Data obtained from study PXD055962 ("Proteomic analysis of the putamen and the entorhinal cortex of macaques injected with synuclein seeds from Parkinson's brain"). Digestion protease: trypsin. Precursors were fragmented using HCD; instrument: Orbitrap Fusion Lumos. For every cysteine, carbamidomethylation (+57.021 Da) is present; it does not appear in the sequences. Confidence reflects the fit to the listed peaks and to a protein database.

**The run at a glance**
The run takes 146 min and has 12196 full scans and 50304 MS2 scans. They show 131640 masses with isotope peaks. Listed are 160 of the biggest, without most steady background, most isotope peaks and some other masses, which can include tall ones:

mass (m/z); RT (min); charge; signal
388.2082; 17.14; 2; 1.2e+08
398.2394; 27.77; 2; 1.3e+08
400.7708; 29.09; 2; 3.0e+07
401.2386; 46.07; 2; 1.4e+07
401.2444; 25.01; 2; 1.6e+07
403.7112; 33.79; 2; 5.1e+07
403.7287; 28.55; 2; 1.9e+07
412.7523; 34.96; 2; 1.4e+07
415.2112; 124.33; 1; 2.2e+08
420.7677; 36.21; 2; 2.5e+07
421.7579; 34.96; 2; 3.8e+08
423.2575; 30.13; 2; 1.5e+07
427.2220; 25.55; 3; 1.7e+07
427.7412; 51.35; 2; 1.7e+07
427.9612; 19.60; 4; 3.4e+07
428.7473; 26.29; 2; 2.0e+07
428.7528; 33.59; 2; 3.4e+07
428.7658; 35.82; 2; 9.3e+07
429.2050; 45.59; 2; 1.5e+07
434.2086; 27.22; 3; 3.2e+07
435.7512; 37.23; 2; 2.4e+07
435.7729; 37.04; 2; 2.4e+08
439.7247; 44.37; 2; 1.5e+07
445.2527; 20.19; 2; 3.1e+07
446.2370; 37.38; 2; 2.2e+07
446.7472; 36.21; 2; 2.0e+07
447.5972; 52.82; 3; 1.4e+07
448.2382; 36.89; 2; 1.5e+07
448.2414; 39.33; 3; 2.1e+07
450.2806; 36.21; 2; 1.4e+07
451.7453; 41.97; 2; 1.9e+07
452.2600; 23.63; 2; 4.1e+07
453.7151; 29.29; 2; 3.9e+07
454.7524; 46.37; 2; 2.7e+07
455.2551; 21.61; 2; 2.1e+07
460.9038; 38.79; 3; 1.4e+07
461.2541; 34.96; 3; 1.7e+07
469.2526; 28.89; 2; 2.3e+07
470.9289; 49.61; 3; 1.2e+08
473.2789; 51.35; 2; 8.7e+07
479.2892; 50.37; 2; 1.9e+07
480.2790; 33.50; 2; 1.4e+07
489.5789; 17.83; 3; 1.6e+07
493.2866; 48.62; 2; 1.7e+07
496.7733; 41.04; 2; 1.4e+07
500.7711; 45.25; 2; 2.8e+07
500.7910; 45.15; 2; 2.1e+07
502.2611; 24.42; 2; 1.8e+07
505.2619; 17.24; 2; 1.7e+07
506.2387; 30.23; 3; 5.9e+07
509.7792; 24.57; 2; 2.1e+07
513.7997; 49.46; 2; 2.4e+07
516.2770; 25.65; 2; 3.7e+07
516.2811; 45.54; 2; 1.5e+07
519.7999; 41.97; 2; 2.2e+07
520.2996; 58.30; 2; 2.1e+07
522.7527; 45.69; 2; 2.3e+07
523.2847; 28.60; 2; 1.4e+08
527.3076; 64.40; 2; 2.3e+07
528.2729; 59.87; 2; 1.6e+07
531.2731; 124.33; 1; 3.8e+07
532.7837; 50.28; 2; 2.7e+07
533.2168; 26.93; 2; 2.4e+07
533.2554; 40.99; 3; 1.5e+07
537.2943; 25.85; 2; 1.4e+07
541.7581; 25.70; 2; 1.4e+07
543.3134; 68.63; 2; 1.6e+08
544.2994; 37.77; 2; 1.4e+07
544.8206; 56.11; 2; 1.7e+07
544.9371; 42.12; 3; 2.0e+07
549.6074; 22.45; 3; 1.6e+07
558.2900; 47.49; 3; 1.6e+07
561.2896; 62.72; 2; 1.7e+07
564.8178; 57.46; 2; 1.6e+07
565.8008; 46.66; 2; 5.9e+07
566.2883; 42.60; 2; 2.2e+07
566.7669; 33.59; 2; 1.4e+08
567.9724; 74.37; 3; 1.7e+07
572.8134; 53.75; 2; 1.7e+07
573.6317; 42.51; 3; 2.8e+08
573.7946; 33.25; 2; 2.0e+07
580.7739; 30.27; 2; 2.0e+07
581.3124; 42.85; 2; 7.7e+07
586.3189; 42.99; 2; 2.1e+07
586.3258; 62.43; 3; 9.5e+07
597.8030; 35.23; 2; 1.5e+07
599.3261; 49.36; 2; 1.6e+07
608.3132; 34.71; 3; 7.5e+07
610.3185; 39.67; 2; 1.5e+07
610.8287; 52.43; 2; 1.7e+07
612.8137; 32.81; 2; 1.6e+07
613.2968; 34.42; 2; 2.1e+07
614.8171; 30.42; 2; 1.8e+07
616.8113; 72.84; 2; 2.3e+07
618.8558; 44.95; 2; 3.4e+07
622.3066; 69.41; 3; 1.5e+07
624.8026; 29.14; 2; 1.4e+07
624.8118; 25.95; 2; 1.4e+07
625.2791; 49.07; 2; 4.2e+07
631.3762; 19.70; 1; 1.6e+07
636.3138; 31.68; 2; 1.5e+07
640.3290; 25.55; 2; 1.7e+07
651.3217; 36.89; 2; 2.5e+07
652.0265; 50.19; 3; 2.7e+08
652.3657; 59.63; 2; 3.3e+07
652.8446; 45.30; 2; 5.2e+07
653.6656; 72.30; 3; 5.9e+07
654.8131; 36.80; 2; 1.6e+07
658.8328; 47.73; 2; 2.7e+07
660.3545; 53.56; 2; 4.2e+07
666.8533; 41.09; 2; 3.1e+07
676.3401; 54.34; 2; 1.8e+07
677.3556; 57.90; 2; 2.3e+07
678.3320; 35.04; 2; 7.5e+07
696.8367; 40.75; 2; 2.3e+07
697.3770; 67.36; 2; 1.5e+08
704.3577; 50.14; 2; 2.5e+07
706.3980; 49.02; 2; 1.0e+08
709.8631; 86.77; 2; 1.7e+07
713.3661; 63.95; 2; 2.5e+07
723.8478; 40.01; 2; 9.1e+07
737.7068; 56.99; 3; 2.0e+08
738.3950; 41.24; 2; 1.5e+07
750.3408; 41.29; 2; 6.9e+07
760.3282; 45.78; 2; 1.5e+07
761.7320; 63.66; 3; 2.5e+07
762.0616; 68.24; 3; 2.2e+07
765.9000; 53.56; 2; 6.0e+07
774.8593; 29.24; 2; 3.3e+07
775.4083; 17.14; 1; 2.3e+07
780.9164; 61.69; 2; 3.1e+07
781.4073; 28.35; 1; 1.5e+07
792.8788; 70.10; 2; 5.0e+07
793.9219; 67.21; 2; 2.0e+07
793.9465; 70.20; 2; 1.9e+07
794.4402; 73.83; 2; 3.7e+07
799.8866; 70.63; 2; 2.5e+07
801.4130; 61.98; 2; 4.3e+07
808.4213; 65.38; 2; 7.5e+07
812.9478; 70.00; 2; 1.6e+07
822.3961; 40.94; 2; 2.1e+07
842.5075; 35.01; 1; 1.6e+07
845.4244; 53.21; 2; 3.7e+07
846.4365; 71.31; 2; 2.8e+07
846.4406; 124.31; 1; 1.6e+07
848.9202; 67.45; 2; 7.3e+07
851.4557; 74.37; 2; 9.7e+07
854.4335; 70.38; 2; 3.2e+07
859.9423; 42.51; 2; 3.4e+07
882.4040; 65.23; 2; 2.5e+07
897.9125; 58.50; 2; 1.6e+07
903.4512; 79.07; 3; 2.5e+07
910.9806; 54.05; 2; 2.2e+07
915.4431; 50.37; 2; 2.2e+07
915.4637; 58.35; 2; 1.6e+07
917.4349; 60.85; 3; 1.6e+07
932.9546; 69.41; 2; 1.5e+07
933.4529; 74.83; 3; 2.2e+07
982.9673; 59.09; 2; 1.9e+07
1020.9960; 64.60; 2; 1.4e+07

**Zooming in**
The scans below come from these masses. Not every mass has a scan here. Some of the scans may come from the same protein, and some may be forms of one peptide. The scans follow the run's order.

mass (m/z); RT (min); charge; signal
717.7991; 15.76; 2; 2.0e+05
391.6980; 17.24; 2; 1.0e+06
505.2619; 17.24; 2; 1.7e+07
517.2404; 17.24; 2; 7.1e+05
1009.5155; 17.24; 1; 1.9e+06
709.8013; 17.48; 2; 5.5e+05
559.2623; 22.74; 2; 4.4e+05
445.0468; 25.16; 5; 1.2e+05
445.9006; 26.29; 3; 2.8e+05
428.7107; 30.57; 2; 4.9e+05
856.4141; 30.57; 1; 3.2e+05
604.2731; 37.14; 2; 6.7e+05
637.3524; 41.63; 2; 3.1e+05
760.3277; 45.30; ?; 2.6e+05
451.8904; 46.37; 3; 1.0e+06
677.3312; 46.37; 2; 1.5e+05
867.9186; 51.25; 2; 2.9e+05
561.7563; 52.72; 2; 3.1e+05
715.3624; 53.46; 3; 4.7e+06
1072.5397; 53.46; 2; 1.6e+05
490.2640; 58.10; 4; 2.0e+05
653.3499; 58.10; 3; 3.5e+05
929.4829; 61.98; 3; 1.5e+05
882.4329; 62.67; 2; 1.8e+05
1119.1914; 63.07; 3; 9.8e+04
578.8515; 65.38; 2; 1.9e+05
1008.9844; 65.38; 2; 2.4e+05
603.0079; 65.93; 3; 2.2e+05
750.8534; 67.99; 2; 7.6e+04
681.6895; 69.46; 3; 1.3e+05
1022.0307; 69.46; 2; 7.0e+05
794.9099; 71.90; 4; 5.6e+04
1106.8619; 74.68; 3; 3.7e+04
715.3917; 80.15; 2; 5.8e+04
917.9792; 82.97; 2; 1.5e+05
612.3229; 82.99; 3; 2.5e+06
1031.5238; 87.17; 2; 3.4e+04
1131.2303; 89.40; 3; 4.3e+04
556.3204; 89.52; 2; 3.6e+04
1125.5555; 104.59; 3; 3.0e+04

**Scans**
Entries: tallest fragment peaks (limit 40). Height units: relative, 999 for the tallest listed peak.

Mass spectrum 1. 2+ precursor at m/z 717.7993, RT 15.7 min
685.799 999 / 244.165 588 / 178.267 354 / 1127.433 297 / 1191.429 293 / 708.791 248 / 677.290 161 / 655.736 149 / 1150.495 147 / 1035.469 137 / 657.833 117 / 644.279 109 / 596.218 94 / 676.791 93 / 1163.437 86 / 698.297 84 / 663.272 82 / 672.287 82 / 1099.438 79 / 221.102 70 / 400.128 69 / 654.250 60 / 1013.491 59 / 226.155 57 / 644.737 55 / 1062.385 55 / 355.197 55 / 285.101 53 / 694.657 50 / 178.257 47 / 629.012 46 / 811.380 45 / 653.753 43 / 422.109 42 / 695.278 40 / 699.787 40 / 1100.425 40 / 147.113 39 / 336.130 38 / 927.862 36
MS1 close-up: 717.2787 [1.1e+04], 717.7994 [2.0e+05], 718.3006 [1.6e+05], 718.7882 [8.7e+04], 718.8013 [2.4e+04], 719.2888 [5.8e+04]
Fragment ions: {"y1": 147.113, "y2": 244.165, "y6": 698.297, "y7": 811.380, "y9": 1035.469, "y10": 1150.495, "y11++": 644.279, "b2": 285.101, "b3": 400.128, "b10": 1191.429, "b10++": 596.218, "y2-H2O": 226.155, "b2-CH4SO": 221.102, "b3-CH4SO": 336.130, "b10-CH4SO": 1127.433, "a10": 1163.437, "p-CH4SO++": 685.799, "p-H2O++": 708.791}
Best hit: M(ox)HDSHLSSEEPK and a sodium ion in place of a proton (+21.982 Da), position not fixed by the fragments
Reliability: 0.90
Source protein: Amino acid transporter (SLC1A2, A0A2I3LZQ5, Papio anubis)

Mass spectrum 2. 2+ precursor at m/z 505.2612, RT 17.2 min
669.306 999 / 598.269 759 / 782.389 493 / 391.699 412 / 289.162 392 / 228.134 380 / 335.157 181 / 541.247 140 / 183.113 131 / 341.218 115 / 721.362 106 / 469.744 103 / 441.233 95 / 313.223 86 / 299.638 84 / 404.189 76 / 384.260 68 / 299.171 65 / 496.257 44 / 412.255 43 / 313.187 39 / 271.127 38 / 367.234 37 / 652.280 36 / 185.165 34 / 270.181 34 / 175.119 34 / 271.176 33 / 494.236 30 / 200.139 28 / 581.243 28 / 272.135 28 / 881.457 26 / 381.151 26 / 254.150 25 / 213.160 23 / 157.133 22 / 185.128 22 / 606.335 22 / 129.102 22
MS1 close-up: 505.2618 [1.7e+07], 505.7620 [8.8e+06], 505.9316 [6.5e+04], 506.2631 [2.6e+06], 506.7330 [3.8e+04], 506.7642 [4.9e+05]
Fragment ions: {"y1": 175.119, "y2": 289.162, "y3": 404.189, "y4": 541.247, "y5": 598.269, "y5++": 299.638, "y6": 669.306, "y6++": 335.157, "y7": 782.389, "y7++": 391.699, "y8": 881.457, "y8++": 441.233, "y9++": 469.744, "b3": 228.134, "b4": 341.218, "b5": 412.255, "b7": 606.335, "b8": 721.362, "y2-NH3": 272.135, "y5-NH3": 581.243, "y6-NH3": 652.280, "a3": 200.139, "a4": 313.223, "a5": 384.260, "p-H2O++": 496.257, "internal-LA-CO": 157.133, "internal-LA": 185.128, "internal-VL-CO": 185.165, "internal-VL": 213.160, "internal-GVL": 270.181, "internal-AGHD": 381.151}
Best hit: AGVLAGHDNR
Reliability: 0.99
Source protein: G protein subunit beta 1 (GNB1, A0A096N6G8, Papio anubis)

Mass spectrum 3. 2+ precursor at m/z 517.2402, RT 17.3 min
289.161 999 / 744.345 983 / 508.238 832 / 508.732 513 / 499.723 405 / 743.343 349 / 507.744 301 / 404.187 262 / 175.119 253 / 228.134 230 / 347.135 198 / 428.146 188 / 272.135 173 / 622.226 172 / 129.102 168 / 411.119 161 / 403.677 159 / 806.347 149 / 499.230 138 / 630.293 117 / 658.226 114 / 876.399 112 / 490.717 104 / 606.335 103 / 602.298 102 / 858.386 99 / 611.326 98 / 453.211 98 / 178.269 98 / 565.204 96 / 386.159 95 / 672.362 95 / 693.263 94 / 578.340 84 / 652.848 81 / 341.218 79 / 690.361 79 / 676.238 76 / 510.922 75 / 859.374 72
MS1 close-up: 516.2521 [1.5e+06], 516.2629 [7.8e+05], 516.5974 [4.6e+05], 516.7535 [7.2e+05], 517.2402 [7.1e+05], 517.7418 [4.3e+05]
Relative to scan 2, the neutral mass is about 23.96 Da heavier. Recurring here: that scan's b3, b4, b7, y1 and y2. Moved by the same mass, divided by the ion's charge: scan 2's y3 to 428.146, y4 to 565.204, y5 to 622.226, y6 to 693.263, y6++ to 347.135.
Fragment ions: {"y1": 175.119, "y2": 289.161, "y3": 428.146, "y4": 565.204, "y5": 622.226, "y6": 693.263, "y6++": 347.135, "y7": 806.347, "y7++": 403.677, "y8++": 453.211, "b3": 228.134, "b4": 341.218, "b7": 606.335, "y2-NH3": 272.135, "y3-NH3": 411.119, "y6-NH3": 676.238, "a7": 578.340, "p-H2O++": 508.238, "p-NH3++": 508.732}
Best hit: AGVLAGHDNR with an aluminium ion in place of three protons (+23.958 Da); the site is not settled
Reliability: 0.90
Source protein: G protein subunit beta 1 (GNB1, A0A096N6G8, Papio anubis)

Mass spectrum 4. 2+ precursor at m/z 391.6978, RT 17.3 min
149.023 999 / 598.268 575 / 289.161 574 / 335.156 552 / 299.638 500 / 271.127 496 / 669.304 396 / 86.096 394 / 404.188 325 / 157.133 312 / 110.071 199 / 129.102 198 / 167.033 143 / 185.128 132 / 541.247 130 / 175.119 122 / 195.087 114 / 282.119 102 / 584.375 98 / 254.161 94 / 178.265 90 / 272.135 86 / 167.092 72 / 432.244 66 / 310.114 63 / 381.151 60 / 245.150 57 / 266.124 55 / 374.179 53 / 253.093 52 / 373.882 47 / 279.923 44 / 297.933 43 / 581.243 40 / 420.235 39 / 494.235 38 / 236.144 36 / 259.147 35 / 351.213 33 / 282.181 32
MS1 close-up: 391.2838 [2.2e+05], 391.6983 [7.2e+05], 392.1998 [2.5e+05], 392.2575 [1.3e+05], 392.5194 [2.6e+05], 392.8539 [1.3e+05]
Compared with scan 2, this peptide measures about 227.13 Da lighter. The two peak together, so the shorter may have broken off the longer in the ion source. Recurring here: scan 2's y1, y2, y3, y4, y5, y5++, y6 and y6++. Shifted by that mass: scan 2's b5 to 185.128 (b2 here), b8 to 494.235 (b5 here).
Fragment ions: {"y1": 175.119, "y2": 289.161, "y3": 404.188, "y4": 541.247, "y4++": 271.127, "y5": 598.268, "y5++": 299.638, "y6": 669.304, "y6++": 335.156, "b2": 185.128, "b5": 494.235, "y2-NH3": 272.135, "y5-NH3": 581.243, "a2": 157.133, "internal-GH-CO": 167.092, "internal-GH": 195.087, "internal-HD": 253.093, "internal-AGH": 266.124, "internal-GHD": 310.114, "internal-AGHD": 381.151, "immonium L/I": 86.096, "immonium H": 110.071}
Best hit: LAGHDNR
Reliability: 0.99
Source protein: G protein subunit beta 1 (GNB1, A0A096N6G8, Papio anubis)

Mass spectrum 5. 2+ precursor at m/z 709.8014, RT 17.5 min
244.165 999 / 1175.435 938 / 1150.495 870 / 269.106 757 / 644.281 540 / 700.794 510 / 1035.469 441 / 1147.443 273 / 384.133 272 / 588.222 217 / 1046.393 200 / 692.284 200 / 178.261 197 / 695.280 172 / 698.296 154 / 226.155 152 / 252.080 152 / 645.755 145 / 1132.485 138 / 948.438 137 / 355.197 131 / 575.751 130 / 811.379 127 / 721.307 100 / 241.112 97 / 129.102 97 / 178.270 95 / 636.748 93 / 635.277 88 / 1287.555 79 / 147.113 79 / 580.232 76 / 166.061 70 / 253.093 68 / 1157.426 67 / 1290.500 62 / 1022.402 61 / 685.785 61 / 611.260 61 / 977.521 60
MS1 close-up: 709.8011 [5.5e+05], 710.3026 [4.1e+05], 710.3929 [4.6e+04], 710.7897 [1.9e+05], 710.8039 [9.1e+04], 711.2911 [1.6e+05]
Against scan 1, this peptide measures about 16.00 Da lighter. Shared peaks include scan 1's y1, y2, y6, y7, y9, y10 and y11++. Shifted by that mass, divided by the ion's charge: that scan's b2 to 269.106, b3 to 384.133, b10 to 1175.435, b10++ to 588.222.
Fragment ions: {"y1": 147.113, "y2": 244.165, "y5": 611.260, "y6": 698.296, "y7": 811.379, "y8": 948.438, "y9": 1035.469, "y10": 1150.495, "y10++": 575.751, "y11": 1287.555, "y11++": 644.281, "b2": 269.106, "b3": 384.133, "b6": 721.307, "b10": 1175.435, "b10++": 588.222, "b11++": 636.748, "y1-H2O": 129.102, "y2-H2O": 226.155, "y10-H2O": 1132.485, "y11-H2O++": 635.277, "b10-H2O": 1157.426, "a2": 241.112, "a10": 1147.443, "p-H2O++": 700.794, "internal-HD": 253.093}
Best hit: MHDSHLSSEEPK with a sodium ion in place of a proton (+21.982 Da); the site is not settled
Reliability: 0.85
Also possible: other [0.15]
Source protein: Amino acid transporter (SLC1A2, A0A2I3LZQ5, Papio anubis)

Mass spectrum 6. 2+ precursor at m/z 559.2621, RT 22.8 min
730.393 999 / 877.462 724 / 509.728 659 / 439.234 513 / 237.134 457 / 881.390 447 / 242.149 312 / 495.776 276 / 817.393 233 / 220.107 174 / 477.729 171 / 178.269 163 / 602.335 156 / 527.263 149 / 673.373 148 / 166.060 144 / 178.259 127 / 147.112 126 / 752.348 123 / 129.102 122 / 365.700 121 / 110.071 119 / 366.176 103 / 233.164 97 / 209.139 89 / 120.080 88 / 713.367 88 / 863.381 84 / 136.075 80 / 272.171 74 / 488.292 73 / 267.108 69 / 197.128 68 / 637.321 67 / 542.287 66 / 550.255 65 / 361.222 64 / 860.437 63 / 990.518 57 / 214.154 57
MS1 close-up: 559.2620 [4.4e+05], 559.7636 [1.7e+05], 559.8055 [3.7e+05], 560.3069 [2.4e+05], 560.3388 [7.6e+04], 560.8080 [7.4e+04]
Fragment ions: {"y1": 147.112, "y5": 637.321, "y6": 752.348, "y7": 881.390, "y8++": 509.728, "b2": 237.134, "b3": 366.176, "y1-H2O": 129.102, "y7-CH4SO": 817.393, "y7-H2O": 863.381, "y8-CH4SO++": 477.729, "a2": 209.139, "p-CH4SO++": 527.263, "p-H2O++": 550.255, "immonium H": 110.071}
Best hit: VHEDIEM(ox)TK
Reliability: 0.99
Source protein: Amino acid transporter (SLC1A2, A0A2I3LZQ5, Papio anubis)
Another precursor seems to contribute: GALFGANANRK (2+, m/z 559.81): b3 242.149, y4 488.292, y5 602.335, y6 673.373, y7 730.393, y8 877.462

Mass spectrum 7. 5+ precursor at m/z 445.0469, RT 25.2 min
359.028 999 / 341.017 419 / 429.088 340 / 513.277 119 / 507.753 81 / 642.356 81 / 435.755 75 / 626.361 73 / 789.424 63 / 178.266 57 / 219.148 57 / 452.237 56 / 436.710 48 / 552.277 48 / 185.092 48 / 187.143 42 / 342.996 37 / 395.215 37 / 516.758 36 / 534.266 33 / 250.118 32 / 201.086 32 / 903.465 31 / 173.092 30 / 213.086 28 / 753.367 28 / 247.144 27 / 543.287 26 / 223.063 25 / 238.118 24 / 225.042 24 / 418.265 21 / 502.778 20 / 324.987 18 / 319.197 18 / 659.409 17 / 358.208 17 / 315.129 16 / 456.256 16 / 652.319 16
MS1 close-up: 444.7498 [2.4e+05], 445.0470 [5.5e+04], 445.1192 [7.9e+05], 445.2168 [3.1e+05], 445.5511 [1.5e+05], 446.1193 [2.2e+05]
Fragment ions: {"b9++": 502.778, "a2": 187.143}
Best hit: TLLQKPHADVTGPEKPHQPK
Reliability: 0.60
Also possible: other [0.40]
Source protein: NADH:ubiquinone oxidoreductase subunit V3 (NDUFV3, A0A096NIR7, Papio anubis), if the peptide is right
Another precursor seems to contribute: ETAENYLGHTAK (3+, m/z 445.22): y3 319.197, y4 456.256, y5 513.277, y6 626.361, y7 789.424, y8 903.465

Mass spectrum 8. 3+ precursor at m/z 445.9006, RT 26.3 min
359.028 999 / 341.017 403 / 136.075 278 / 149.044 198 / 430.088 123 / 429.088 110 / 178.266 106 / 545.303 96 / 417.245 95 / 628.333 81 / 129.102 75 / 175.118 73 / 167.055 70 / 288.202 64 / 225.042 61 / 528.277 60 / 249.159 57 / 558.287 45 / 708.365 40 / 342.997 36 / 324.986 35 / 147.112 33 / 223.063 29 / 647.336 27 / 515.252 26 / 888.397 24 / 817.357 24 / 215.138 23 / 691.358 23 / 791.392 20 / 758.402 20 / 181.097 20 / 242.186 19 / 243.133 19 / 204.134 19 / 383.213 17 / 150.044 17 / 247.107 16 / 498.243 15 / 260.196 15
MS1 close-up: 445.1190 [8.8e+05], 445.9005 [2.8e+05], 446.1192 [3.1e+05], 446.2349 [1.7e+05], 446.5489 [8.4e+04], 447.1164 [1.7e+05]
Fragment ions: {"y1": 175.118, "y2": 288.202, "y3": 417.245, "y4": 545.303, "y5": 708.365, "b2": 242.186, "b6": 628.333, "b7": 791.392, "y4-NH3": 528.277, "immonium Y": 136.075}
Best hit: LKGEAEYQEIR
Reliability: 0.99
Source protein: Nectin-1 (NECTIN1, A0A2I3M0V8, Papio anubis)
Another precursor seems to contribute: YLATASTMDHAR (3+, m/z 446.21): y3 383.213, y4 498.243, y7 817.357, y8 888.397

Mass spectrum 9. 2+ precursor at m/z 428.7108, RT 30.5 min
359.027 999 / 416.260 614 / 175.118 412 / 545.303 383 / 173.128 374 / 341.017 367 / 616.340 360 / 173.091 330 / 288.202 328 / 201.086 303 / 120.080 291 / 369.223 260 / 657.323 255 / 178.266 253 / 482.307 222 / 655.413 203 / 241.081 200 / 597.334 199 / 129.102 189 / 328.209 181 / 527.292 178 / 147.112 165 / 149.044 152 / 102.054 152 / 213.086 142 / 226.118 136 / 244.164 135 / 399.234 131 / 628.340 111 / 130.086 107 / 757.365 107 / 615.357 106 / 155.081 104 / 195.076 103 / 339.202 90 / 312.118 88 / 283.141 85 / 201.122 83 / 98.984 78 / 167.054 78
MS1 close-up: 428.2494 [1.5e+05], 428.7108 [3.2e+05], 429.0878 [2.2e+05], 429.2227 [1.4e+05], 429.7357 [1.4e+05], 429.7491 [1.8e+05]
Fragment ions: {"y1": 175.118, "y2": 288.202, "y3": 416.260, "y4": 545.303, "y5": 616.340, "b2": 241.081, "b3": 312.118, "y3-NH3": 399.234, "y4-H2O": 527.292, "a2": 213.086, "immonium E": 102.054}
Best hit: (pyro)-QEAEQLR
Reliability: 0.99
Source protein: a variant or close relative of G protein subunit beta 1 (GNB1, A0A096N6G8, Papio anubis)

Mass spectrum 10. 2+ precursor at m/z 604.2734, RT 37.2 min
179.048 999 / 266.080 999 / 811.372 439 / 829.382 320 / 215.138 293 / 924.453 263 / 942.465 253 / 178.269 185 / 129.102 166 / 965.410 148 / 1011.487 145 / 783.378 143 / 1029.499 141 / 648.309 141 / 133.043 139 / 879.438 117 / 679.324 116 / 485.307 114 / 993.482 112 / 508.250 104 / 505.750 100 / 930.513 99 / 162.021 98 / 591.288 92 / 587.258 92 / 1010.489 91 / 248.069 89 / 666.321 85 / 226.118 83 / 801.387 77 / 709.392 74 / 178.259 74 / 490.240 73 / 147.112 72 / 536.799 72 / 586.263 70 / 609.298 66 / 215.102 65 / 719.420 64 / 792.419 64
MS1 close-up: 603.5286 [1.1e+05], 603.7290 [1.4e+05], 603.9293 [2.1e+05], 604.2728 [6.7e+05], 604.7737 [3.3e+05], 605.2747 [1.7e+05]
Fragment ions: {"y1": 179.048, "y2": 266.080, "y9": 965.410, "b5": 508.250, "b6": 609.298, "b7": 666.321, "b8": 829.382, "b9": 942.465, "b10": 1029.499, "y2-H2O": 248.069, "b5-H2O": 490.240, "b6-H2O": 591.288, "b7-H2O": 648.309, "b8-H2O": 811.372, "b9-H2O": 924.453, "b10-H2O": 1011.487, "a2": 215.138, "a8": 801.387, "immonium C(cam)": 133.043}
Best hit: ELAGHTGYLSC
Reliability: 0.99
Source protein: G protein subunit beta 1 (GNB1, A0A096N6G8, Papio anubis)

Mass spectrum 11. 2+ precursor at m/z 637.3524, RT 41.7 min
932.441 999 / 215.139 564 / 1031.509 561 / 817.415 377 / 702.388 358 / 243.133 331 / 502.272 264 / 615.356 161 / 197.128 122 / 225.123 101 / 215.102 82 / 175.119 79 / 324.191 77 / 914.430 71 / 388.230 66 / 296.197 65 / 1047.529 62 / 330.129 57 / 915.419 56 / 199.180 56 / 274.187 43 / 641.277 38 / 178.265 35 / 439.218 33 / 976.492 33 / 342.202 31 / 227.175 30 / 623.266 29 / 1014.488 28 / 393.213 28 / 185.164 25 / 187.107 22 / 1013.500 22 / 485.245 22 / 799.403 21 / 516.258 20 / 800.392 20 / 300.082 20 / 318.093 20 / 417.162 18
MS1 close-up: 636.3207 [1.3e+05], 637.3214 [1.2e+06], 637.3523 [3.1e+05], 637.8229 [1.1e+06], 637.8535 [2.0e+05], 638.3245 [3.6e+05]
Fragment ions: {"y9": 976.492, "y10": 1047.529, "b2": 227.175, "a2": 199.180}
Best hit: LLATQEAAELSK
Reliability: 0.60
Also possible: other [0.40]
Source protein: NADH:ubiquinone oxidoreductase subunit V3 (NDUFV3, A0A096NIR7, Papio anubis), if the peptide is right
Another precursor seems to contribute: ELVDDSINNVR (2+, m/z 637.32): y1 175.119, b2 243.133, y2 274.187, b3 342.202, y3 388.230, y4 502.272, y5 615.356, y6 702.388, y7 817.415, y8 932.441, y9 1031.509

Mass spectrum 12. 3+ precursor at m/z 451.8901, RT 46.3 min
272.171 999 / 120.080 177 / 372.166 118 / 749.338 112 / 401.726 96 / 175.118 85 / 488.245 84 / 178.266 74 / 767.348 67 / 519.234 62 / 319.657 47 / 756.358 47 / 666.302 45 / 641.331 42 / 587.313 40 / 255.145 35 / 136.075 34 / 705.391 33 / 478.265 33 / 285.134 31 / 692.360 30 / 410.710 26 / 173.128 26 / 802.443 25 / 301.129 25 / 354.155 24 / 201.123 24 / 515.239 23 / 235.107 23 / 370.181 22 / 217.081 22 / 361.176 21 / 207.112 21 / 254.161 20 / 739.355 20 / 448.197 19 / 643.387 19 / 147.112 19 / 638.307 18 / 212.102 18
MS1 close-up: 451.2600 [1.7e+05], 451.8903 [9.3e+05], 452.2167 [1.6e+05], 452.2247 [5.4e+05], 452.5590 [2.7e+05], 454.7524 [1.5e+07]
Fragment ions: {"y1": 175.118, "y2": 272.171, "y4": 488.245, "y5": 587.313, "b2": 235.107, "b3": 372.166, "b4": 519.234, "b5": 666.302, "b6": 767.348, "y2-H2O": 254.161, "y2-NH3": 255.145, "b3-H2O": 354.155, "b6-H2O": 749.338, "a2": 207.112, "a5": 638.307, "a6": 739.355, "internal-TV-CO": 173.128, "internal-TV": 201.123, "internal-TD": 217.081, "internal-HF": 285.134, "internal-YH": 301.129, "internal-YHF": 448.197, "immonium F": 120.080, "immonium Y": 136.075}
Best hit: AYHFFTVTDPR
Reliability: 0.99
Source protein: Sidoreflexin (SFXN1, A0A096N463, Papio anubis)

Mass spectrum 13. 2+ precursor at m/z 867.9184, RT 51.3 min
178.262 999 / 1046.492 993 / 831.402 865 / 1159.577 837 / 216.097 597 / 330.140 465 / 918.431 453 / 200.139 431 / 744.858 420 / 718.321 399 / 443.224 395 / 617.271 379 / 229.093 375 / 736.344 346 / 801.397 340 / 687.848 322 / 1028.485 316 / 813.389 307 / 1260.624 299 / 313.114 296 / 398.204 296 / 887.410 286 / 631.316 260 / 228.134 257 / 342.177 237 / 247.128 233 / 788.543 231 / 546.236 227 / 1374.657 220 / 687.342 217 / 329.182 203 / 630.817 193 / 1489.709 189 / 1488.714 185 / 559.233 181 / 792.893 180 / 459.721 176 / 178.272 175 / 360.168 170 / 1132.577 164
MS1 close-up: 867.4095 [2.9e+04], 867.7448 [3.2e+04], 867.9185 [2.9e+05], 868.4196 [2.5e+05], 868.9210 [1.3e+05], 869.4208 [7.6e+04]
Fragment ions: {"y2": 247.128, "b2": 200.139, "b3": 360.168, "b5": 546.236, "b6": 617.271, "b7": 718.321, "b8": 831.402, "b9": 918.431, "b9++": 459.721, "b10": 1046.492, "b11": 1159.577, "b12": 1260.624, "b12++": 630.817, "b13": 1374.657, "b14": 1488.714, "b14++": 744.858, "b15++": 801.397, "y5-NH3": 559.233, "y8-NH3": 887.410, "b8-H2O": 813.389, "b10-H2O": 1028.485, "b14-NH3++": 736.344, "b15-NH3++": 792.893, "internal-SQ": 216.097, "internal-NI": 228.134, "internal-NN": 229.093, "internal-LSQ": 329.182, "internal-TNN": 330.140, "internal-NNI": 342.177, "internal-ITNN": 443.224, "b12++ iso1": 631.316, "b14 iso1": 1489.709}
Best hit: KACADATLSQITNNID
Reliability: 0.99
Source protein: G protein subunit beta 1 (GNB1, A0A096N6G8, Papio anubis)

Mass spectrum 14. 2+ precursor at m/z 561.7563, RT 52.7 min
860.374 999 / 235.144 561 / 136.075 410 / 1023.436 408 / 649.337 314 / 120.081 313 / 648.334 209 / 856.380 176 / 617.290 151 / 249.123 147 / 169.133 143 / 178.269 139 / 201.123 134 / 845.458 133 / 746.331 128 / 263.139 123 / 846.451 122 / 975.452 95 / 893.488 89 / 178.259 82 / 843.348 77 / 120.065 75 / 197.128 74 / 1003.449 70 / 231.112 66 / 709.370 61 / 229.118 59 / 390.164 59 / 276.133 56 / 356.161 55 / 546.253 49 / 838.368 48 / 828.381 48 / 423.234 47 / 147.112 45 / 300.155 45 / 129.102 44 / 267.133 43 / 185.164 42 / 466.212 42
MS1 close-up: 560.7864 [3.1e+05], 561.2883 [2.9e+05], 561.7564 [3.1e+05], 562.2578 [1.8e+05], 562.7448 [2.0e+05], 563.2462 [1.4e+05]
Fragment ions: -
Best hit: unassigned

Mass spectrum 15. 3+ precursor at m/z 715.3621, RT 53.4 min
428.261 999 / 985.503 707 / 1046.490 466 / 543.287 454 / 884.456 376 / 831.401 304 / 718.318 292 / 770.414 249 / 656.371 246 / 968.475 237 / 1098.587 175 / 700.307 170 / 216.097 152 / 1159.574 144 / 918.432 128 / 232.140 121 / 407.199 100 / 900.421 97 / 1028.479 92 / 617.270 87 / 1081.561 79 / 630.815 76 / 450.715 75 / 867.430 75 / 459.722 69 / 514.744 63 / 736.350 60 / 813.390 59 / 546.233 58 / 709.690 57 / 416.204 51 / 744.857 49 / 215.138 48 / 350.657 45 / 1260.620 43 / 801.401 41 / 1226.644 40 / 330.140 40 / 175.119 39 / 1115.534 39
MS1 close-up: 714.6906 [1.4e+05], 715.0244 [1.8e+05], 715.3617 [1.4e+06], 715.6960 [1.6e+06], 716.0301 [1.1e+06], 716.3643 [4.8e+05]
Relative to scan 13, the neutral mass is about 409.24 Da heavier. The peaks in common include scan 13's b9, b9++, b10, b11, b12, b12++, b14++ and b15++. Moved by the same mass: scan 13's y2 to 656.371 (y6 here).
Fragment ions: {"y1": 175.119, "y2": 232.140, "y4": 428.261, "y5": 543.287, "y6": 656.371, "y7": 770.414, "y8": 884.456, "y9": 985.503, "y10": 1098.587, "y11": 1226.644, "b5": 546.233, "b6": 617.270, "b7": 718.318, "b8": 831.401, "b8++": 416.204, "b9": 918.432, "b9++": 459.722, "b10": 1046.490, "b11": 1159.574, "b12": 1260.620, "b12++": 630.815, "b14++": 744.857, "b15++": 801.401, "y8-NH3": 867.430, "y9-NH3": 968.475, "y10-NH3": 1081.561, "b7-H2O": 700.307, "b7-H2O++": 350.657, "b8-H2O": 813.390, "b8-H2O++": 407.199, "b9-H2O": 900.421, "b9-H2O++": 450.715, "b10-H2O": 1028.479, "b10-H2O++": 514.744, "b14-NH3++": 736.350, "p-NH3+++": 709.690, "internal-TL": 215.138, "internal-SQ": 216.097, "internal-TNN": 330.140}
Best hit: KACADATLSQITNNIDPVGR
Reliability: 0.99
Source protein: G protein subunit beta 1 (GNB1, A0A096N6G8, Papio anubis)

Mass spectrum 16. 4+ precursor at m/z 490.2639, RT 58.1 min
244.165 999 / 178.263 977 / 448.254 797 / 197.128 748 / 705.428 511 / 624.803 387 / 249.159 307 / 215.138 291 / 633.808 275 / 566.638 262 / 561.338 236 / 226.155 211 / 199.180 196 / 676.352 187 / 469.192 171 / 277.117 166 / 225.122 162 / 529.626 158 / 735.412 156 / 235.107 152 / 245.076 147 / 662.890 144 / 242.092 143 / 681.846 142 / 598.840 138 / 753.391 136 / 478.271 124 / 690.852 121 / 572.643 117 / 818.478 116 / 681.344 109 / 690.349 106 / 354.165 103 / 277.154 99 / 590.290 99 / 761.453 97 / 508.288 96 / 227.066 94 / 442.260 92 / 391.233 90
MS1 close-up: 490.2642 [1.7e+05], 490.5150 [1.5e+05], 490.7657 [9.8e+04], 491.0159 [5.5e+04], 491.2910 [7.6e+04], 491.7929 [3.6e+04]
Fragment ions: {"y2": 244.165, "y3": 391.233, "y4": 448.254, "y5": 561.338, "y7": 761.453, "y8": 818.478, "y9++": 478.271, "y11++": 598.840, "y12++": 662.890, "y12+++": 442.260, "y14+++": 529.626, "y15+++": 572.643, "y2-H2O": 226.155, "b2-H2O": 225.122, "b3-H2O": 354.165, "b4-H2O": 469.192, "b10-H2O++": 590.290, "b11-H2O++": 633.808, "b12-H2O++": 690.349, "a2": 215.138, "internal-ED-H2O": 227.066, "internal-ED": 245.076, "b12-H2O++ iso1": 690.852}
Best hit: ELEDFKLQHGSILGFPK
Reliability: 0.99
Source protein: Glutamate dehydrogenase 1, mitochondrial (GLUD1, A0A8I5N529, Papio anubis)

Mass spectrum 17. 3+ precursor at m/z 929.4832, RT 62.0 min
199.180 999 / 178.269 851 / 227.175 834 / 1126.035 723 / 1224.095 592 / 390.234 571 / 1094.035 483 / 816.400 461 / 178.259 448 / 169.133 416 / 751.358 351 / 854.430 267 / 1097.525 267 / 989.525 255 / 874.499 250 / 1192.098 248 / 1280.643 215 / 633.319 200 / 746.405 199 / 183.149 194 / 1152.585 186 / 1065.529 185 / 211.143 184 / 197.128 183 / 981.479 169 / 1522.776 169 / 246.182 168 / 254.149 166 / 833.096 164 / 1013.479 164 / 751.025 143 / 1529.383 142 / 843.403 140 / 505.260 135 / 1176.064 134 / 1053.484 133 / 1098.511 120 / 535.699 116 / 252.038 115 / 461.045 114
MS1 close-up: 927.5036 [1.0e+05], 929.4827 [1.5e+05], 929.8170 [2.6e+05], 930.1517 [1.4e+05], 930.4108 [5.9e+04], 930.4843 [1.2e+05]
Fragment ions: {"y2": 246.182, "y4": 390.234, "y5": 505.260, "y6": 633.319, "y7": 746.405, "y8": 874.499, "y9": 989.525, "y10": 1152.585, "y11": 1280.643, "y13": 1522.776, "y18++": 1013.479, "y20++": 1097.525, "y21++": 1126.035, "y23++": 1224.095, "y23+++": 816.400, "b2": 227.175, "y18-CH4SO++": 981.479, "y20-CH4SO++": 1065.529, "y21-CH4SO++": 1094.035, "y23-CH4SO++": 1192.098, "a2": 199.180, "internal-PV-CO": 169.133, "internal-LP-CO": 183.149, "internal-PV": 197.128, "internal-LP": 211.143, "internal-PVG": 254.149}
Best hit: LILPVGPAGGNQM(ox)LEQYDKLQDGSVK
Reliability: 0.99
Source protein: Protein-L-isoaspartate O-methyltransferase (PCMT1, A0A096NW19, Papio anubis)

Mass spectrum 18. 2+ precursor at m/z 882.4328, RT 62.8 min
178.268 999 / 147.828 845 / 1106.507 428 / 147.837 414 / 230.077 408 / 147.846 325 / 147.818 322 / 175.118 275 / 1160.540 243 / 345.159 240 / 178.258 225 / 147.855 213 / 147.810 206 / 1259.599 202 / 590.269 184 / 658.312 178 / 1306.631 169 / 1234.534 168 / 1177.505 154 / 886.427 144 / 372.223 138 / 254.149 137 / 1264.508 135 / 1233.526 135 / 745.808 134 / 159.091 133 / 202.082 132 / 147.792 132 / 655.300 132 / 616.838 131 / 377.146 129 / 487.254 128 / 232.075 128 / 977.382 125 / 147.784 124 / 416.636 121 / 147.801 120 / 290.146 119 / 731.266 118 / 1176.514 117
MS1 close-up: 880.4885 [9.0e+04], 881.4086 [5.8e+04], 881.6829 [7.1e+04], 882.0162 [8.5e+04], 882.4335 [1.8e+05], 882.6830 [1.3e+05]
Fragment ions: {"y3": 372.223, "y4": 487.254, "y6": 658.312, "y8": 886.427, "y10": 1106.507, "y12": 1306.631, "b2": 232.075, "b3": 345.159, "b12-H2O": 1259.599}
Best hit: ACLISLGYDIGNDPQK
Reliability: 0.99
Source protein: Actinin alpha 1 (ACTN1, A0A096NVR2, Papio anubis)

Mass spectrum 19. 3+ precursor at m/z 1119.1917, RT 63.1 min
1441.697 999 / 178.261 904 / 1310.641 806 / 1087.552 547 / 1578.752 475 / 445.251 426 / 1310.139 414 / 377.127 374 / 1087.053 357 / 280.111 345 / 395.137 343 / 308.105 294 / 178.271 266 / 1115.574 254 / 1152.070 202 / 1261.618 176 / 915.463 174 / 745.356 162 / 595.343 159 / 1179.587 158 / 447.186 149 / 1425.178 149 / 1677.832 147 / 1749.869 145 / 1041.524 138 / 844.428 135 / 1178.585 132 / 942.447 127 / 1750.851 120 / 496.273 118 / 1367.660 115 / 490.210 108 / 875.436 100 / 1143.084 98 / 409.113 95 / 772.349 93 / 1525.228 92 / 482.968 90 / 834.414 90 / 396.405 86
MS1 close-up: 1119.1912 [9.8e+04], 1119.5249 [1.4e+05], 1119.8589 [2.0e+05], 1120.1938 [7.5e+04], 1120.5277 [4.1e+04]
Fragment ions: {"y4": 445.251, "y8": 745.356, "y9": 844.428, "y10": 915.463, "y12": 1115.574, "y16": 1441.697, "y17": 1578.752, "y18": 1677.832, "y23++": 1087.053, "y26++": 1261.618, "y27++": 1310.139, "b2": 308.105, "b3": 395.137, "b3-H2O": 377.127, "b4-H2O": 490.210, "a2": 280.111, "internal-PGYE": 447.186, "internal-PEVVA": 496.273, "internal-PEVVAV": 595.343, "y23++ iso1": 1087.552, "y27++ iso1": 1310.641}
Best hit: CFSIDNPGYEPEVVAVHPGGDTVAVGGADGNVR
Reliability: 0.90
Source protein: WD repeat-containing protein 1 (WDR1, A0A8I5NCN5, Papio anubis)

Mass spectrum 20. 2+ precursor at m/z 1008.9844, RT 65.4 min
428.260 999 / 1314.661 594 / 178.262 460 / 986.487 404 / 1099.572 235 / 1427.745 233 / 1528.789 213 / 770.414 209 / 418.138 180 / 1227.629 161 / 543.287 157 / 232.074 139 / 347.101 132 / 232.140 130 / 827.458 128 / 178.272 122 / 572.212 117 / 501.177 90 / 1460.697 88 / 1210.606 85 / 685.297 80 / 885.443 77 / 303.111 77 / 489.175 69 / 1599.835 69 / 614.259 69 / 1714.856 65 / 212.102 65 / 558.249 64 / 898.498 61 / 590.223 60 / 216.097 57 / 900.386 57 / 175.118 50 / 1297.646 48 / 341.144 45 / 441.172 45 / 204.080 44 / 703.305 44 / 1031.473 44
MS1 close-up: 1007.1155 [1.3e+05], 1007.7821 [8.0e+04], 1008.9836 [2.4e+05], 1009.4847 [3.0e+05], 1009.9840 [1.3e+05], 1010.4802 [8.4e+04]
Against scan 15, the neutral mass is about 127.11 Da lighter. The peaks in common include scan 15's y1, y2, y4, y5 and y7.
Fragment ions: {"y1": 175.118, "y2": 232.140, "y4": 428.260, "y5": 543.287, "y7": 770.414, "y8": 885.443, "y9": 986.487, "y10": 1099.572, "y11": 1227.629, "y12": 1314.661, "y13": 1427.745, "y14": 1528.789, "y15": 1599.835, "y16": 1714.856, "b2": 232.074, "b3": 303.111, "b4": 418.138, "b5": 489.175, "b6": 590.223, "b7": 703.305, "b10": 1031.473, "y11-NH3": 1210.606, "y12-NH3": 1297.646, "b6-H2O": 572.212, "b7-H2O": 685.297, "b9-H2O": 900.386, "a2": 204.080, "internal-SQ": 216.097, "internal-CAD": 347.101}
Best hit: ACADATLSQITN(deam)NIDPVGR
Reliability: 0.98
Source protein: G protein subunit beta 1 (GNB1, A0A096N6G8, Papio anubis)

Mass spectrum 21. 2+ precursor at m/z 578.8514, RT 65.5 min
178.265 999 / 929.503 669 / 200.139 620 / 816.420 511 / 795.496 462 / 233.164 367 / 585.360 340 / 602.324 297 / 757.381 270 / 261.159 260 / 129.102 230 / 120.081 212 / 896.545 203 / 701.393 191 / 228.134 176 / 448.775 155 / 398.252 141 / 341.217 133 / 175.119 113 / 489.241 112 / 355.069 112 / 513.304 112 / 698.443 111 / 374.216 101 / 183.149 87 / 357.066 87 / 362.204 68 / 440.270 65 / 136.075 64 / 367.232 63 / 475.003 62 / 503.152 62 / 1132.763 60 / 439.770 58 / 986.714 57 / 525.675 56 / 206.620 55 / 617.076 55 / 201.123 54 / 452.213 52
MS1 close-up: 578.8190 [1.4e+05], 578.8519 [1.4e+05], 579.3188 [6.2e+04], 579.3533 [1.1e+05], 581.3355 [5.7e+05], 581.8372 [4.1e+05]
Fragment ions: {"y5": 585.360, "y6": 698.443, "y7": 795.496, "y7++": 398.252, "y8": 896.545, "y8++": 448.775, "b2": 261.159, "b3": 362.204, "y1-H2O": 129.102, "y8-H2O++": 439.770, "y9-H2O++": 513.304, "a2": 233.164, "immonium F": 120.081, "y8-H2O++ iso1": 440.270}
Best hit: LFTPLPEIVK
Reliability: 0.90
Source protein: Polyribonucleotide nucleotidyltransferase 1, mitochondrial (A0A096N8A0, Papio anubis)

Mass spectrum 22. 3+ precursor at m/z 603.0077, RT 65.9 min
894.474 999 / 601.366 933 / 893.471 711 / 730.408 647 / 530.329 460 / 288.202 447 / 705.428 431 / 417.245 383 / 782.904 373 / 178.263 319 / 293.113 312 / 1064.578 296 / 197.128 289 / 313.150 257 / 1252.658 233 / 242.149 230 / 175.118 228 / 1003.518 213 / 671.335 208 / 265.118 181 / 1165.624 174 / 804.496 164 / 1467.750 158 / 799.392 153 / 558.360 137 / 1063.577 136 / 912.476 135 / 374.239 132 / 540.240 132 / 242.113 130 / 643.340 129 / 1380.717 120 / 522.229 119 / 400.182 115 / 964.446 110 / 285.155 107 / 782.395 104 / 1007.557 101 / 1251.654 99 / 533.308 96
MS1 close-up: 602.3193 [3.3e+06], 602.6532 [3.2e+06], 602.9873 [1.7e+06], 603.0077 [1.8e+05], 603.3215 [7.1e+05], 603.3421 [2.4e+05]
Fragment ions: {"y3": 374.239, "y5": 558.360, "y6": 705.428, "y7": 804.496, "b4": 533.308, "b8": 1003.518}
Best hit: KYQILNNEVFAILNK
Reliability: 0.90
Source protein: Cytoplasmic FMR1-interacting protein (CYFIP2, A0A2I3LE50, Papio anubis)
Another precursor seems to contribute: AAVPSGASTGIYEALELR (3+, m/z 602.32): y1 175.118, b3 242.149, y2 288.202, y3 417.245, y4 530.329, y5 601.366, y6 730.408, b10 799.392, y7 893.471, b11 912.476, y9 1063.577, y11 1251.654

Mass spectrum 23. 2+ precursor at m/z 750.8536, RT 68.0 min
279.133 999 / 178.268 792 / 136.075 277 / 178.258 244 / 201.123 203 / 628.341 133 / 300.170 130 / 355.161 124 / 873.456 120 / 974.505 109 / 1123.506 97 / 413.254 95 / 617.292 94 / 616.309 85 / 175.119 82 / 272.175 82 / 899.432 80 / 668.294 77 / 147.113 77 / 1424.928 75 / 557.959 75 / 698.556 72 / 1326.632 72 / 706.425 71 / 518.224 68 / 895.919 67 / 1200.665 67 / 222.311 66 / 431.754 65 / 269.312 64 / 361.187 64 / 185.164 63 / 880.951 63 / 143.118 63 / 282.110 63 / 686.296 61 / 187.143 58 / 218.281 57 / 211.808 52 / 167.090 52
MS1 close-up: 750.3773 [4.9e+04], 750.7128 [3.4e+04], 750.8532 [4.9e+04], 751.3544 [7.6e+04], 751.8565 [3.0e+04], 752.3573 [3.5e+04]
Fragment ions: -
Best hit: not identified

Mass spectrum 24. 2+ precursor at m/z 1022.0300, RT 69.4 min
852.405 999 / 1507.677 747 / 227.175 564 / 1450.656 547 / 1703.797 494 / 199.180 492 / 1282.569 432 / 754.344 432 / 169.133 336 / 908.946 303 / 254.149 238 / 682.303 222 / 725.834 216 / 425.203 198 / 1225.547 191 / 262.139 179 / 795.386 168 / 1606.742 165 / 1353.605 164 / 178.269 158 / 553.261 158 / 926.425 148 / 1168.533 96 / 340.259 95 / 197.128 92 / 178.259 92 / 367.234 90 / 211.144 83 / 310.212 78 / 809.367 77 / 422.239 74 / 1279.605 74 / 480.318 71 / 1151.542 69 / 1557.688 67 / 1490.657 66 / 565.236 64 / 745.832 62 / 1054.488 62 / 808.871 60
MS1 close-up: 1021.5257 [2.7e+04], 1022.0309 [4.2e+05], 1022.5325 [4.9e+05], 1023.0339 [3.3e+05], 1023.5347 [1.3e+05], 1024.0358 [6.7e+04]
Compared with scan 17, this peptide measures about 743.38 Da lighter. The peaks in common include that scan's b2. Shifted by that mass, divided by the ion's charge: that scan's y20++ to 725.834 (y13++ here), y21++ to 754.344 (y14++ here), y23++ to 852.405 (y16++ here).
Fragment ions: {"y2": 262.139, "y3": 425.203, "y4": 553.261, "y5": 682.303, "y6": 795.386, "y7": 926.425, "y8": 1054.488, "y9": 1168.533, "y10": 1225.547, "y11": 1282.569, "y12": 1353.605, "y13": 1450.656, "y13++": 725.834, "y14": 1507.677, "y14++": 754.344, "y15": 1606.742, "y16": 1703.797, "y16++": 852.405, "y17++": 908.946, "b2": 227.175, "b3": 340.259, "y14-NH3": 1490.657, "y14-NH3++": 745.832, "a2": 199.180, "internal-PV-CO": 169.133, "internal-PV": 197.128, "internal-LP": 211.144, "internal-PVG": 254.149, "internal-LPV": 310.212, "internal-LPVG": 367.234, "internal-PVGPA": 422.239}
Best hit: LILPVGPAGGNQMLEQYDK
Reliability: 0.99
Source protein: Protein-L-isoaspartate O-methyltransferase (PCMT1, A0A096NW19, Papio anubis)

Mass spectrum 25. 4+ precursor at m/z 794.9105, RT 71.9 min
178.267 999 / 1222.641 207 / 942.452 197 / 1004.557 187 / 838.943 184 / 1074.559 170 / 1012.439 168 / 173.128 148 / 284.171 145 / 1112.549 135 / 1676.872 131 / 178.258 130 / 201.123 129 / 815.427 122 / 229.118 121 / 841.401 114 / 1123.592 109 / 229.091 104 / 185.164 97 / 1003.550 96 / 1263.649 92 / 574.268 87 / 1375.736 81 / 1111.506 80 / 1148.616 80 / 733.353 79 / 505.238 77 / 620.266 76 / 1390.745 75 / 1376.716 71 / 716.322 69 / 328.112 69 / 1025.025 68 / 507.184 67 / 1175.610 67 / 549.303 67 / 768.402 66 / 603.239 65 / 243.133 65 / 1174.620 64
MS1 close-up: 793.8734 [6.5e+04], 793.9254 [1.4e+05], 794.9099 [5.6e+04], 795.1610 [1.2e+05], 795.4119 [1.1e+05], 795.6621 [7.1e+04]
Fragment ions: {"y2": 284.171, "y7": 841.401, "y8": 942.452, "y10": 1112.549, "y16": 1676.872, "y16++": 838.943, "y21++": 1123.592, "y23++": 1222.641, "y23+++": 815.427, "b2": 229.118, "b5": 620.266, "b6": 733.353, "b5-NH3": 603.239, "b6-NH3": 716.322, "a2": 201.123, "internal-YNNI": 505.238, "internal-DYNN": 507.184}
Best hit: LDYNNIPTVVFSHPPIGTVGLTEDEAIHK
Reliability: 0.90
Source protein: Glutathione reductase (GSR, A0A096MT94, Papio anubis)

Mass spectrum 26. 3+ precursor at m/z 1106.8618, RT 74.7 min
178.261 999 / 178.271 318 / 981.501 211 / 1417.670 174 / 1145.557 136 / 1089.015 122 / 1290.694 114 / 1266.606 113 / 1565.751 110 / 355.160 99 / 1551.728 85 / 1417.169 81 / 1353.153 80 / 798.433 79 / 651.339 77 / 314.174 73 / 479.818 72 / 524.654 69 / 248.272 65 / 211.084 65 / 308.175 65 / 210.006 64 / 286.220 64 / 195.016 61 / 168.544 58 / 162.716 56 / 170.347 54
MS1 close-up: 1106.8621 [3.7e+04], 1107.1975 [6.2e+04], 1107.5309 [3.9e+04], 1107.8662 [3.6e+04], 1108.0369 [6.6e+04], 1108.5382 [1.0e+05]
Fragment ions: {"y7": 651.339, "y10": 981.501, "y13": 1290.694, "y15": 1565.751, "y24++": 1266.606, "y27++": 1417.169, "b4-H2O": 355.160, "y27++ iso1": 1417.670}
Best hit: LDGSLETANEILDSASHDCPLVTQTYGAAAAK
Reliability: 0.60
Also possible: other [0.40]
Source protein: WD repeat domain phosphoinositide-interacting protein 2 (A0A8I5NJM6, Papio anubis), if the peptide is right

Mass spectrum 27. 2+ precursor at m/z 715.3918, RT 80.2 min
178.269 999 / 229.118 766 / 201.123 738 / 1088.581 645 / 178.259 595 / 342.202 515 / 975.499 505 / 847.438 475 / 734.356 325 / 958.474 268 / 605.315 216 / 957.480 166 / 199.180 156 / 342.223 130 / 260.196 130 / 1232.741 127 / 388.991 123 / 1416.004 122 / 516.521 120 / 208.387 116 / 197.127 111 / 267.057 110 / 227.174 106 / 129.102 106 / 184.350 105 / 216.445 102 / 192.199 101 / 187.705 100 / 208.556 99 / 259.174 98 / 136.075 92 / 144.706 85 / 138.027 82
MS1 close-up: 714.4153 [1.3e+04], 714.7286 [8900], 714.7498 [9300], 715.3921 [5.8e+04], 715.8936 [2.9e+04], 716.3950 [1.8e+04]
Fragment ions: {"y2": 260.196, "y5": 605.315, "y6": 734.356, "y7": 847.438, "y8": 975.499, "y9": 1088.581, "b2": 229.118, "b3": 342.202, "y1-H2O": 129.102, "y8-H2O": 957.480, "y8-NH3": 958.474, "a2": 201.123, "internal-LL-CO": 199.180, "internal-LL": 227.174}
Best hit: DLLLQLEDETLK
Reliability: 0.99
Source protein: Amyloid beta protein binding family B member 1 (APBB1, A0A096MYA7, Papio anubis)

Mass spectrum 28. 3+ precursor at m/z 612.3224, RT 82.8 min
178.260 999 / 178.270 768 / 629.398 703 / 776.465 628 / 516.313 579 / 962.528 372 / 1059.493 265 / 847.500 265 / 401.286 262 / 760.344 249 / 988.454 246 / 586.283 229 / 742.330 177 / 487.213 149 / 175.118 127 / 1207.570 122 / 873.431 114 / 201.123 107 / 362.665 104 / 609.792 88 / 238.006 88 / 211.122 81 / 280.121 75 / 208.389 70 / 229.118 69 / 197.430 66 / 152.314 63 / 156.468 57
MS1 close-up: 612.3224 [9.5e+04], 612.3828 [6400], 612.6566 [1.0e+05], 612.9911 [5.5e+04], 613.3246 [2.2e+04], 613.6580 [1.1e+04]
Fragment ions: {"y1": 175.118, "y3": 401.286, "y4": 516.313, "y5": 629.398, "y6": 776.465, "y7": 847.500, "y8": 962.528, "b4": 487.213, "b5": 586.283, "b7": 760.344, "b8": 873.431, "b9": 988.454, "b10": 1059.493, "b7-H2O": 742.330, "internal-SL": 201.123, "internal-EV": 229.118}
Best hit: KNDEVSSLDAFLDLIR
Reliability: 0.99
Source protein: Amino acid transporter (SLC1A2, A0A2I3LZQ5, Papio anubis)

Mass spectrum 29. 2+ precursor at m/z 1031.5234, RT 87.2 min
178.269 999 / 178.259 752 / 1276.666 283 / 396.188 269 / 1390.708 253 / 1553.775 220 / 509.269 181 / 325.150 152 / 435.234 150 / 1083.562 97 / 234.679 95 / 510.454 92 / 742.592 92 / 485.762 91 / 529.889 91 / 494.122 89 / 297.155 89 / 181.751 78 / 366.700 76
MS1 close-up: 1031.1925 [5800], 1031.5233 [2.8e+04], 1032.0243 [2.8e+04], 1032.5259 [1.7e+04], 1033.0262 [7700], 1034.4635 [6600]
Fragment ions: {"y3": 435.234, "y12": 1276.666, "y13": 1390.708, "y14": 1553.775, "b3": 325.150, "b4": 396.188, "b5": 509.269, "a3": 297.155}
Best hit: (pyro)-QNVAIYNPSMGVSVLAPYR
Reliability: 0.90
Source protein: Nectin-1 (NECTIN1, A0A2I3M0V8, Papio anubis)

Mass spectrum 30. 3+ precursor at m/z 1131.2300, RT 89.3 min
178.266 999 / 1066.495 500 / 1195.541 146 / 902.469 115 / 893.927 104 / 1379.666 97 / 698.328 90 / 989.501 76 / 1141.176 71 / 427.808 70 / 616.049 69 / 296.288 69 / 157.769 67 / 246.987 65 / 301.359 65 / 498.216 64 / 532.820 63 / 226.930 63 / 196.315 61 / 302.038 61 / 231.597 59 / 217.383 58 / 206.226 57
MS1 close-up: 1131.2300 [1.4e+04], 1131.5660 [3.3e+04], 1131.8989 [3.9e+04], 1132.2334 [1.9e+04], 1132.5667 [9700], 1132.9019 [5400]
Fragment ions: {"y3": 498.216, "y5": 698.328, "y9": 1066.495, "y10": 1195.541, "y12": 1379.666, "b9": 902.469, "b10": 989.501}
Best hit: QAAYQAGLVSPENSEQLIIALEPEAASIYCR
Reliability: 0.60
Also possible: other [0.40]
Source protein: Heat shock 70 kDa protein 12A (HSPA12A, A0A2I3LY16, Papio anubis), if the peptide is right

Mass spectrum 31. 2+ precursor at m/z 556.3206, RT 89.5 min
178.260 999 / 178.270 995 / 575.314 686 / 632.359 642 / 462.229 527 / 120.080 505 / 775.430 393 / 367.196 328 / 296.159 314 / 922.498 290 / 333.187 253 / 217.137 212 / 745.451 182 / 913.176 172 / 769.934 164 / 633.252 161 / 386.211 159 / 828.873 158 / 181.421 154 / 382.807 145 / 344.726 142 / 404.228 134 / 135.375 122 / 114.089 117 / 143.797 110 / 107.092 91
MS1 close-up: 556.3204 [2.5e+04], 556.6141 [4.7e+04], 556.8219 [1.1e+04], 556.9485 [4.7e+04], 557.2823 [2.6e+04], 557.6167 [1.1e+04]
Fragment ions: {"y6": 632.359, "y7": 745.451, "b3": 296.159, "b4": 367.196}
Best hit: (pyro)-QLAALGDILSK
Reliability: 0.90
Source protein: Rho guanine nucleotide exchange factor 11 (ARHGEF11, A0A096N308, Papio anubis)
Another precursor seems to contribute: LMDGSEIFSLLESAR (3+, m/z 556.61): y3 333.187, y4 462.229, y5 575.314, b6 633.252, y7 775.430, y8 922.498

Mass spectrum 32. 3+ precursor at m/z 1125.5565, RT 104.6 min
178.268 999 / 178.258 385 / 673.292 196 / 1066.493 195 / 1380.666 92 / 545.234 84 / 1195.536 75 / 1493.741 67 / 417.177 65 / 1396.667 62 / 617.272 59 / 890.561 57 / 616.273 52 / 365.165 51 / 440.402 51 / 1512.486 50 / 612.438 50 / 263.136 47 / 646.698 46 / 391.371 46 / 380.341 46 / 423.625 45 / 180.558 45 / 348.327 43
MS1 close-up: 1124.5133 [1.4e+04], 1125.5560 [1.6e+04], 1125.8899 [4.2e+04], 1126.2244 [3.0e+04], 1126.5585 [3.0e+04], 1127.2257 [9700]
Fragment ions: {"y9": 1066.493, "y10": 1195.536, "b4": 417.177, "b5": 545.234, "b6": 616.273, "b7": 673.292}
Best hit: (pyro)-QAAYQAGLVSPENSEQLIIALEPEAASIYCR
Reliability: 0.60
Also possible: other [0.40]
Source protein: Heat shock 70 kDa protein 12A (HSPA12A, A0A2I3LY16, Papio anubis), if the peptide is right

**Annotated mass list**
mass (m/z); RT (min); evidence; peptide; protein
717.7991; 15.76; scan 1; M(ox)HDSHLSSEEPK with a sodium ion in place of a proton (+21.982 Da) (unlocalised); SLC1A2
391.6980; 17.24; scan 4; LAGHDNR; GNB1
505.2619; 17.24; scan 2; AGVLAGHDNR; GNB1
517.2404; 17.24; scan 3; AGVLAGHDNR with an aluminium ion in place of three protons (+23.958 Da); the site is not settled; GNB1
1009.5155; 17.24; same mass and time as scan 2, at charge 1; AGVLAGHDNR; GNB1
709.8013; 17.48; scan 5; MHDSHLSSEEPK and a sodium ion in place of a proton (+21.982 Da), position not fixed by the fragments; SLC1A2
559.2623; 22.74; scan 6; VHEDIEM(ox)TK; SLC1A2
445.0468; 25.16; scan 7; TLLQKPHADVTGPEKPHQPK (uncertain); NDUFV3, if the peptide is right
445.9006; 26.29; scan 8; LKGEAEYQEIR; NECTIN1
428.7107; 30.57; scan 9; (pyro)-QEAEQLR; a variant or close relative of GNB1
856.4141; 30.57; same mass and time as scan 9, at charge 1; (pyro)-QEAEQLR; a variant or close relative of GNB1
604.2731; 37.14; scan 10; ELAGHTGYLSC; GNB1
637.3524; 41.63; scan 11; LLATQEAAELSK (uncertain); NDUFV3, if the peptide is right
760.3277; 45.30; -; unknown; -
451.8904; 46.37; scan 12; AYHFFTVTDPR; SFXN1
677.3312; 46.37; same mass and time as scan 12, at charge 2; AYHFFTVTDPR; SFXN1
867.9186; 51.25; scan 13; KACADATLSQITNNID; GNB1
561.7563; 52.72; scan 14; unknown; -
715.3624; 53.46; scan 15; KACADATLSQITNNIDPVGR; GNB1
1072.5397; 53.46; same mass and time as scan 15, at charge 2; KACADATLSQITNNIDPVGR; GNB1
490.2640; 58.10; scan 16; ELEDFKLQHGSILGFPK; GLUD1
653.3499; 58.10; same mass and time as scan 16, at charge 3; ELEDFKLQHGSILGFPK; GLUD1
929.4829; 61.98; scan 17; LILPVGPAGGNQM(ox)LEQYDKLQDGSVK; PCMT1
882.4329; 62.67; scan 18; ACLISLGYDIGNDPQK; ACTN1
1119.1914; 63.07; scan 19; CFSIDNPGYEPEVVAVHPGGDTVAVGGADGNVR; WDR1
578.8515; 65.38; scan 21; LFTPLPEIVK; Polyribonucleotide nucleotidyltransferase 1, mitochondrial (A0A096N8A0)
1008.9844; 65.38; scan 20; ACADATLSQITN(deam)NIDPVGR; GNB1
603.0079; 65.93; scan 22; KYQILNNEVFAILNK; CYFIP2
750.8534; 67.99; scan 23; unknown; -
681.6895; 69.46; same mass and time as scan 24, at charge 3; LILPVGPAGGNQMLEQYDK; PCMT1
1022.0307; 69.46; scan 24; LILPVGPAGGNQMLEQYDK; PCMT1
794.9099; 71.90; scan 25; LDYNNIPTVVFSHPPIGTVGLTEDEAIHK; GSR
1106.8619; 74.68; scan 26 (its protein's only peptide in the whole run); LDGSLETANEILDSASHDCPLVTQTYGAAAAK (uncertain); WD repeat domain phosphoinositide-interacting protein 2 (A0A8I5NJM6), if the peptide is right (rests on one peptide)
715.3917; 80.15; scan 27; DLLLQLEDETLK; APBB1
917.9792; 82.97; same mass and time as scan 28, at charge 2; KNDEVSSLDAFLDLIR; SLC1A2
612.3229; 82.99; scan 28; KNDEVSSLDAFLDLIR; SLC1A2
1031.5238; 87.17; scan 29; (pyro)-QNVAIYNPSMGVSVLAPYR; NECTIN1
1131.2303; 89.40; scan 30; QAAYQAGLVSPENSEQLIIALEPEAASIYCR (uncertain); HSPA12A, if the peptide is right
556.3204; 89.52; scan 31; (pyro)-QLAALGDILSK; ARHGEF11
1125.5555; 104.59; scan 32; (pyro)-QAAYQAGLVSPENSEQLIIALEPEAASIYCR (uncertain); HSPA12A, if the peptide is right

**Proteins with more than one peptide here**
- Scans 1, 5, 6 and 28: 3 peptides of Amino acid transporter (SLC1A2, A0A2I3LZQ5, Papio anubis). These scans cover residues 18-29, 158-173 and 510-518 of its 574 residues.
- Scans 2, 3, 4, 9, 10, 13, 15 and 20: 7 peptides of G protein subunit beta 1 (GNB1, A0A096N6G8, Papio anubis) or of its close relatives.
- Scans 8 and 29: 2 peptides of Nectin-1 (NECTIN1, A0A2I3M0V8, Papio anubis). These scans cover residues 79-97 and 192-202 of its 519 residues.
- Scans 17 and 24: 2 peptides of Protein-L-isoaspartate O-methyltransferase (PCMT1, A0A096NW19, Papio anubis). These scans cover residues 237-262 of its 285 residues.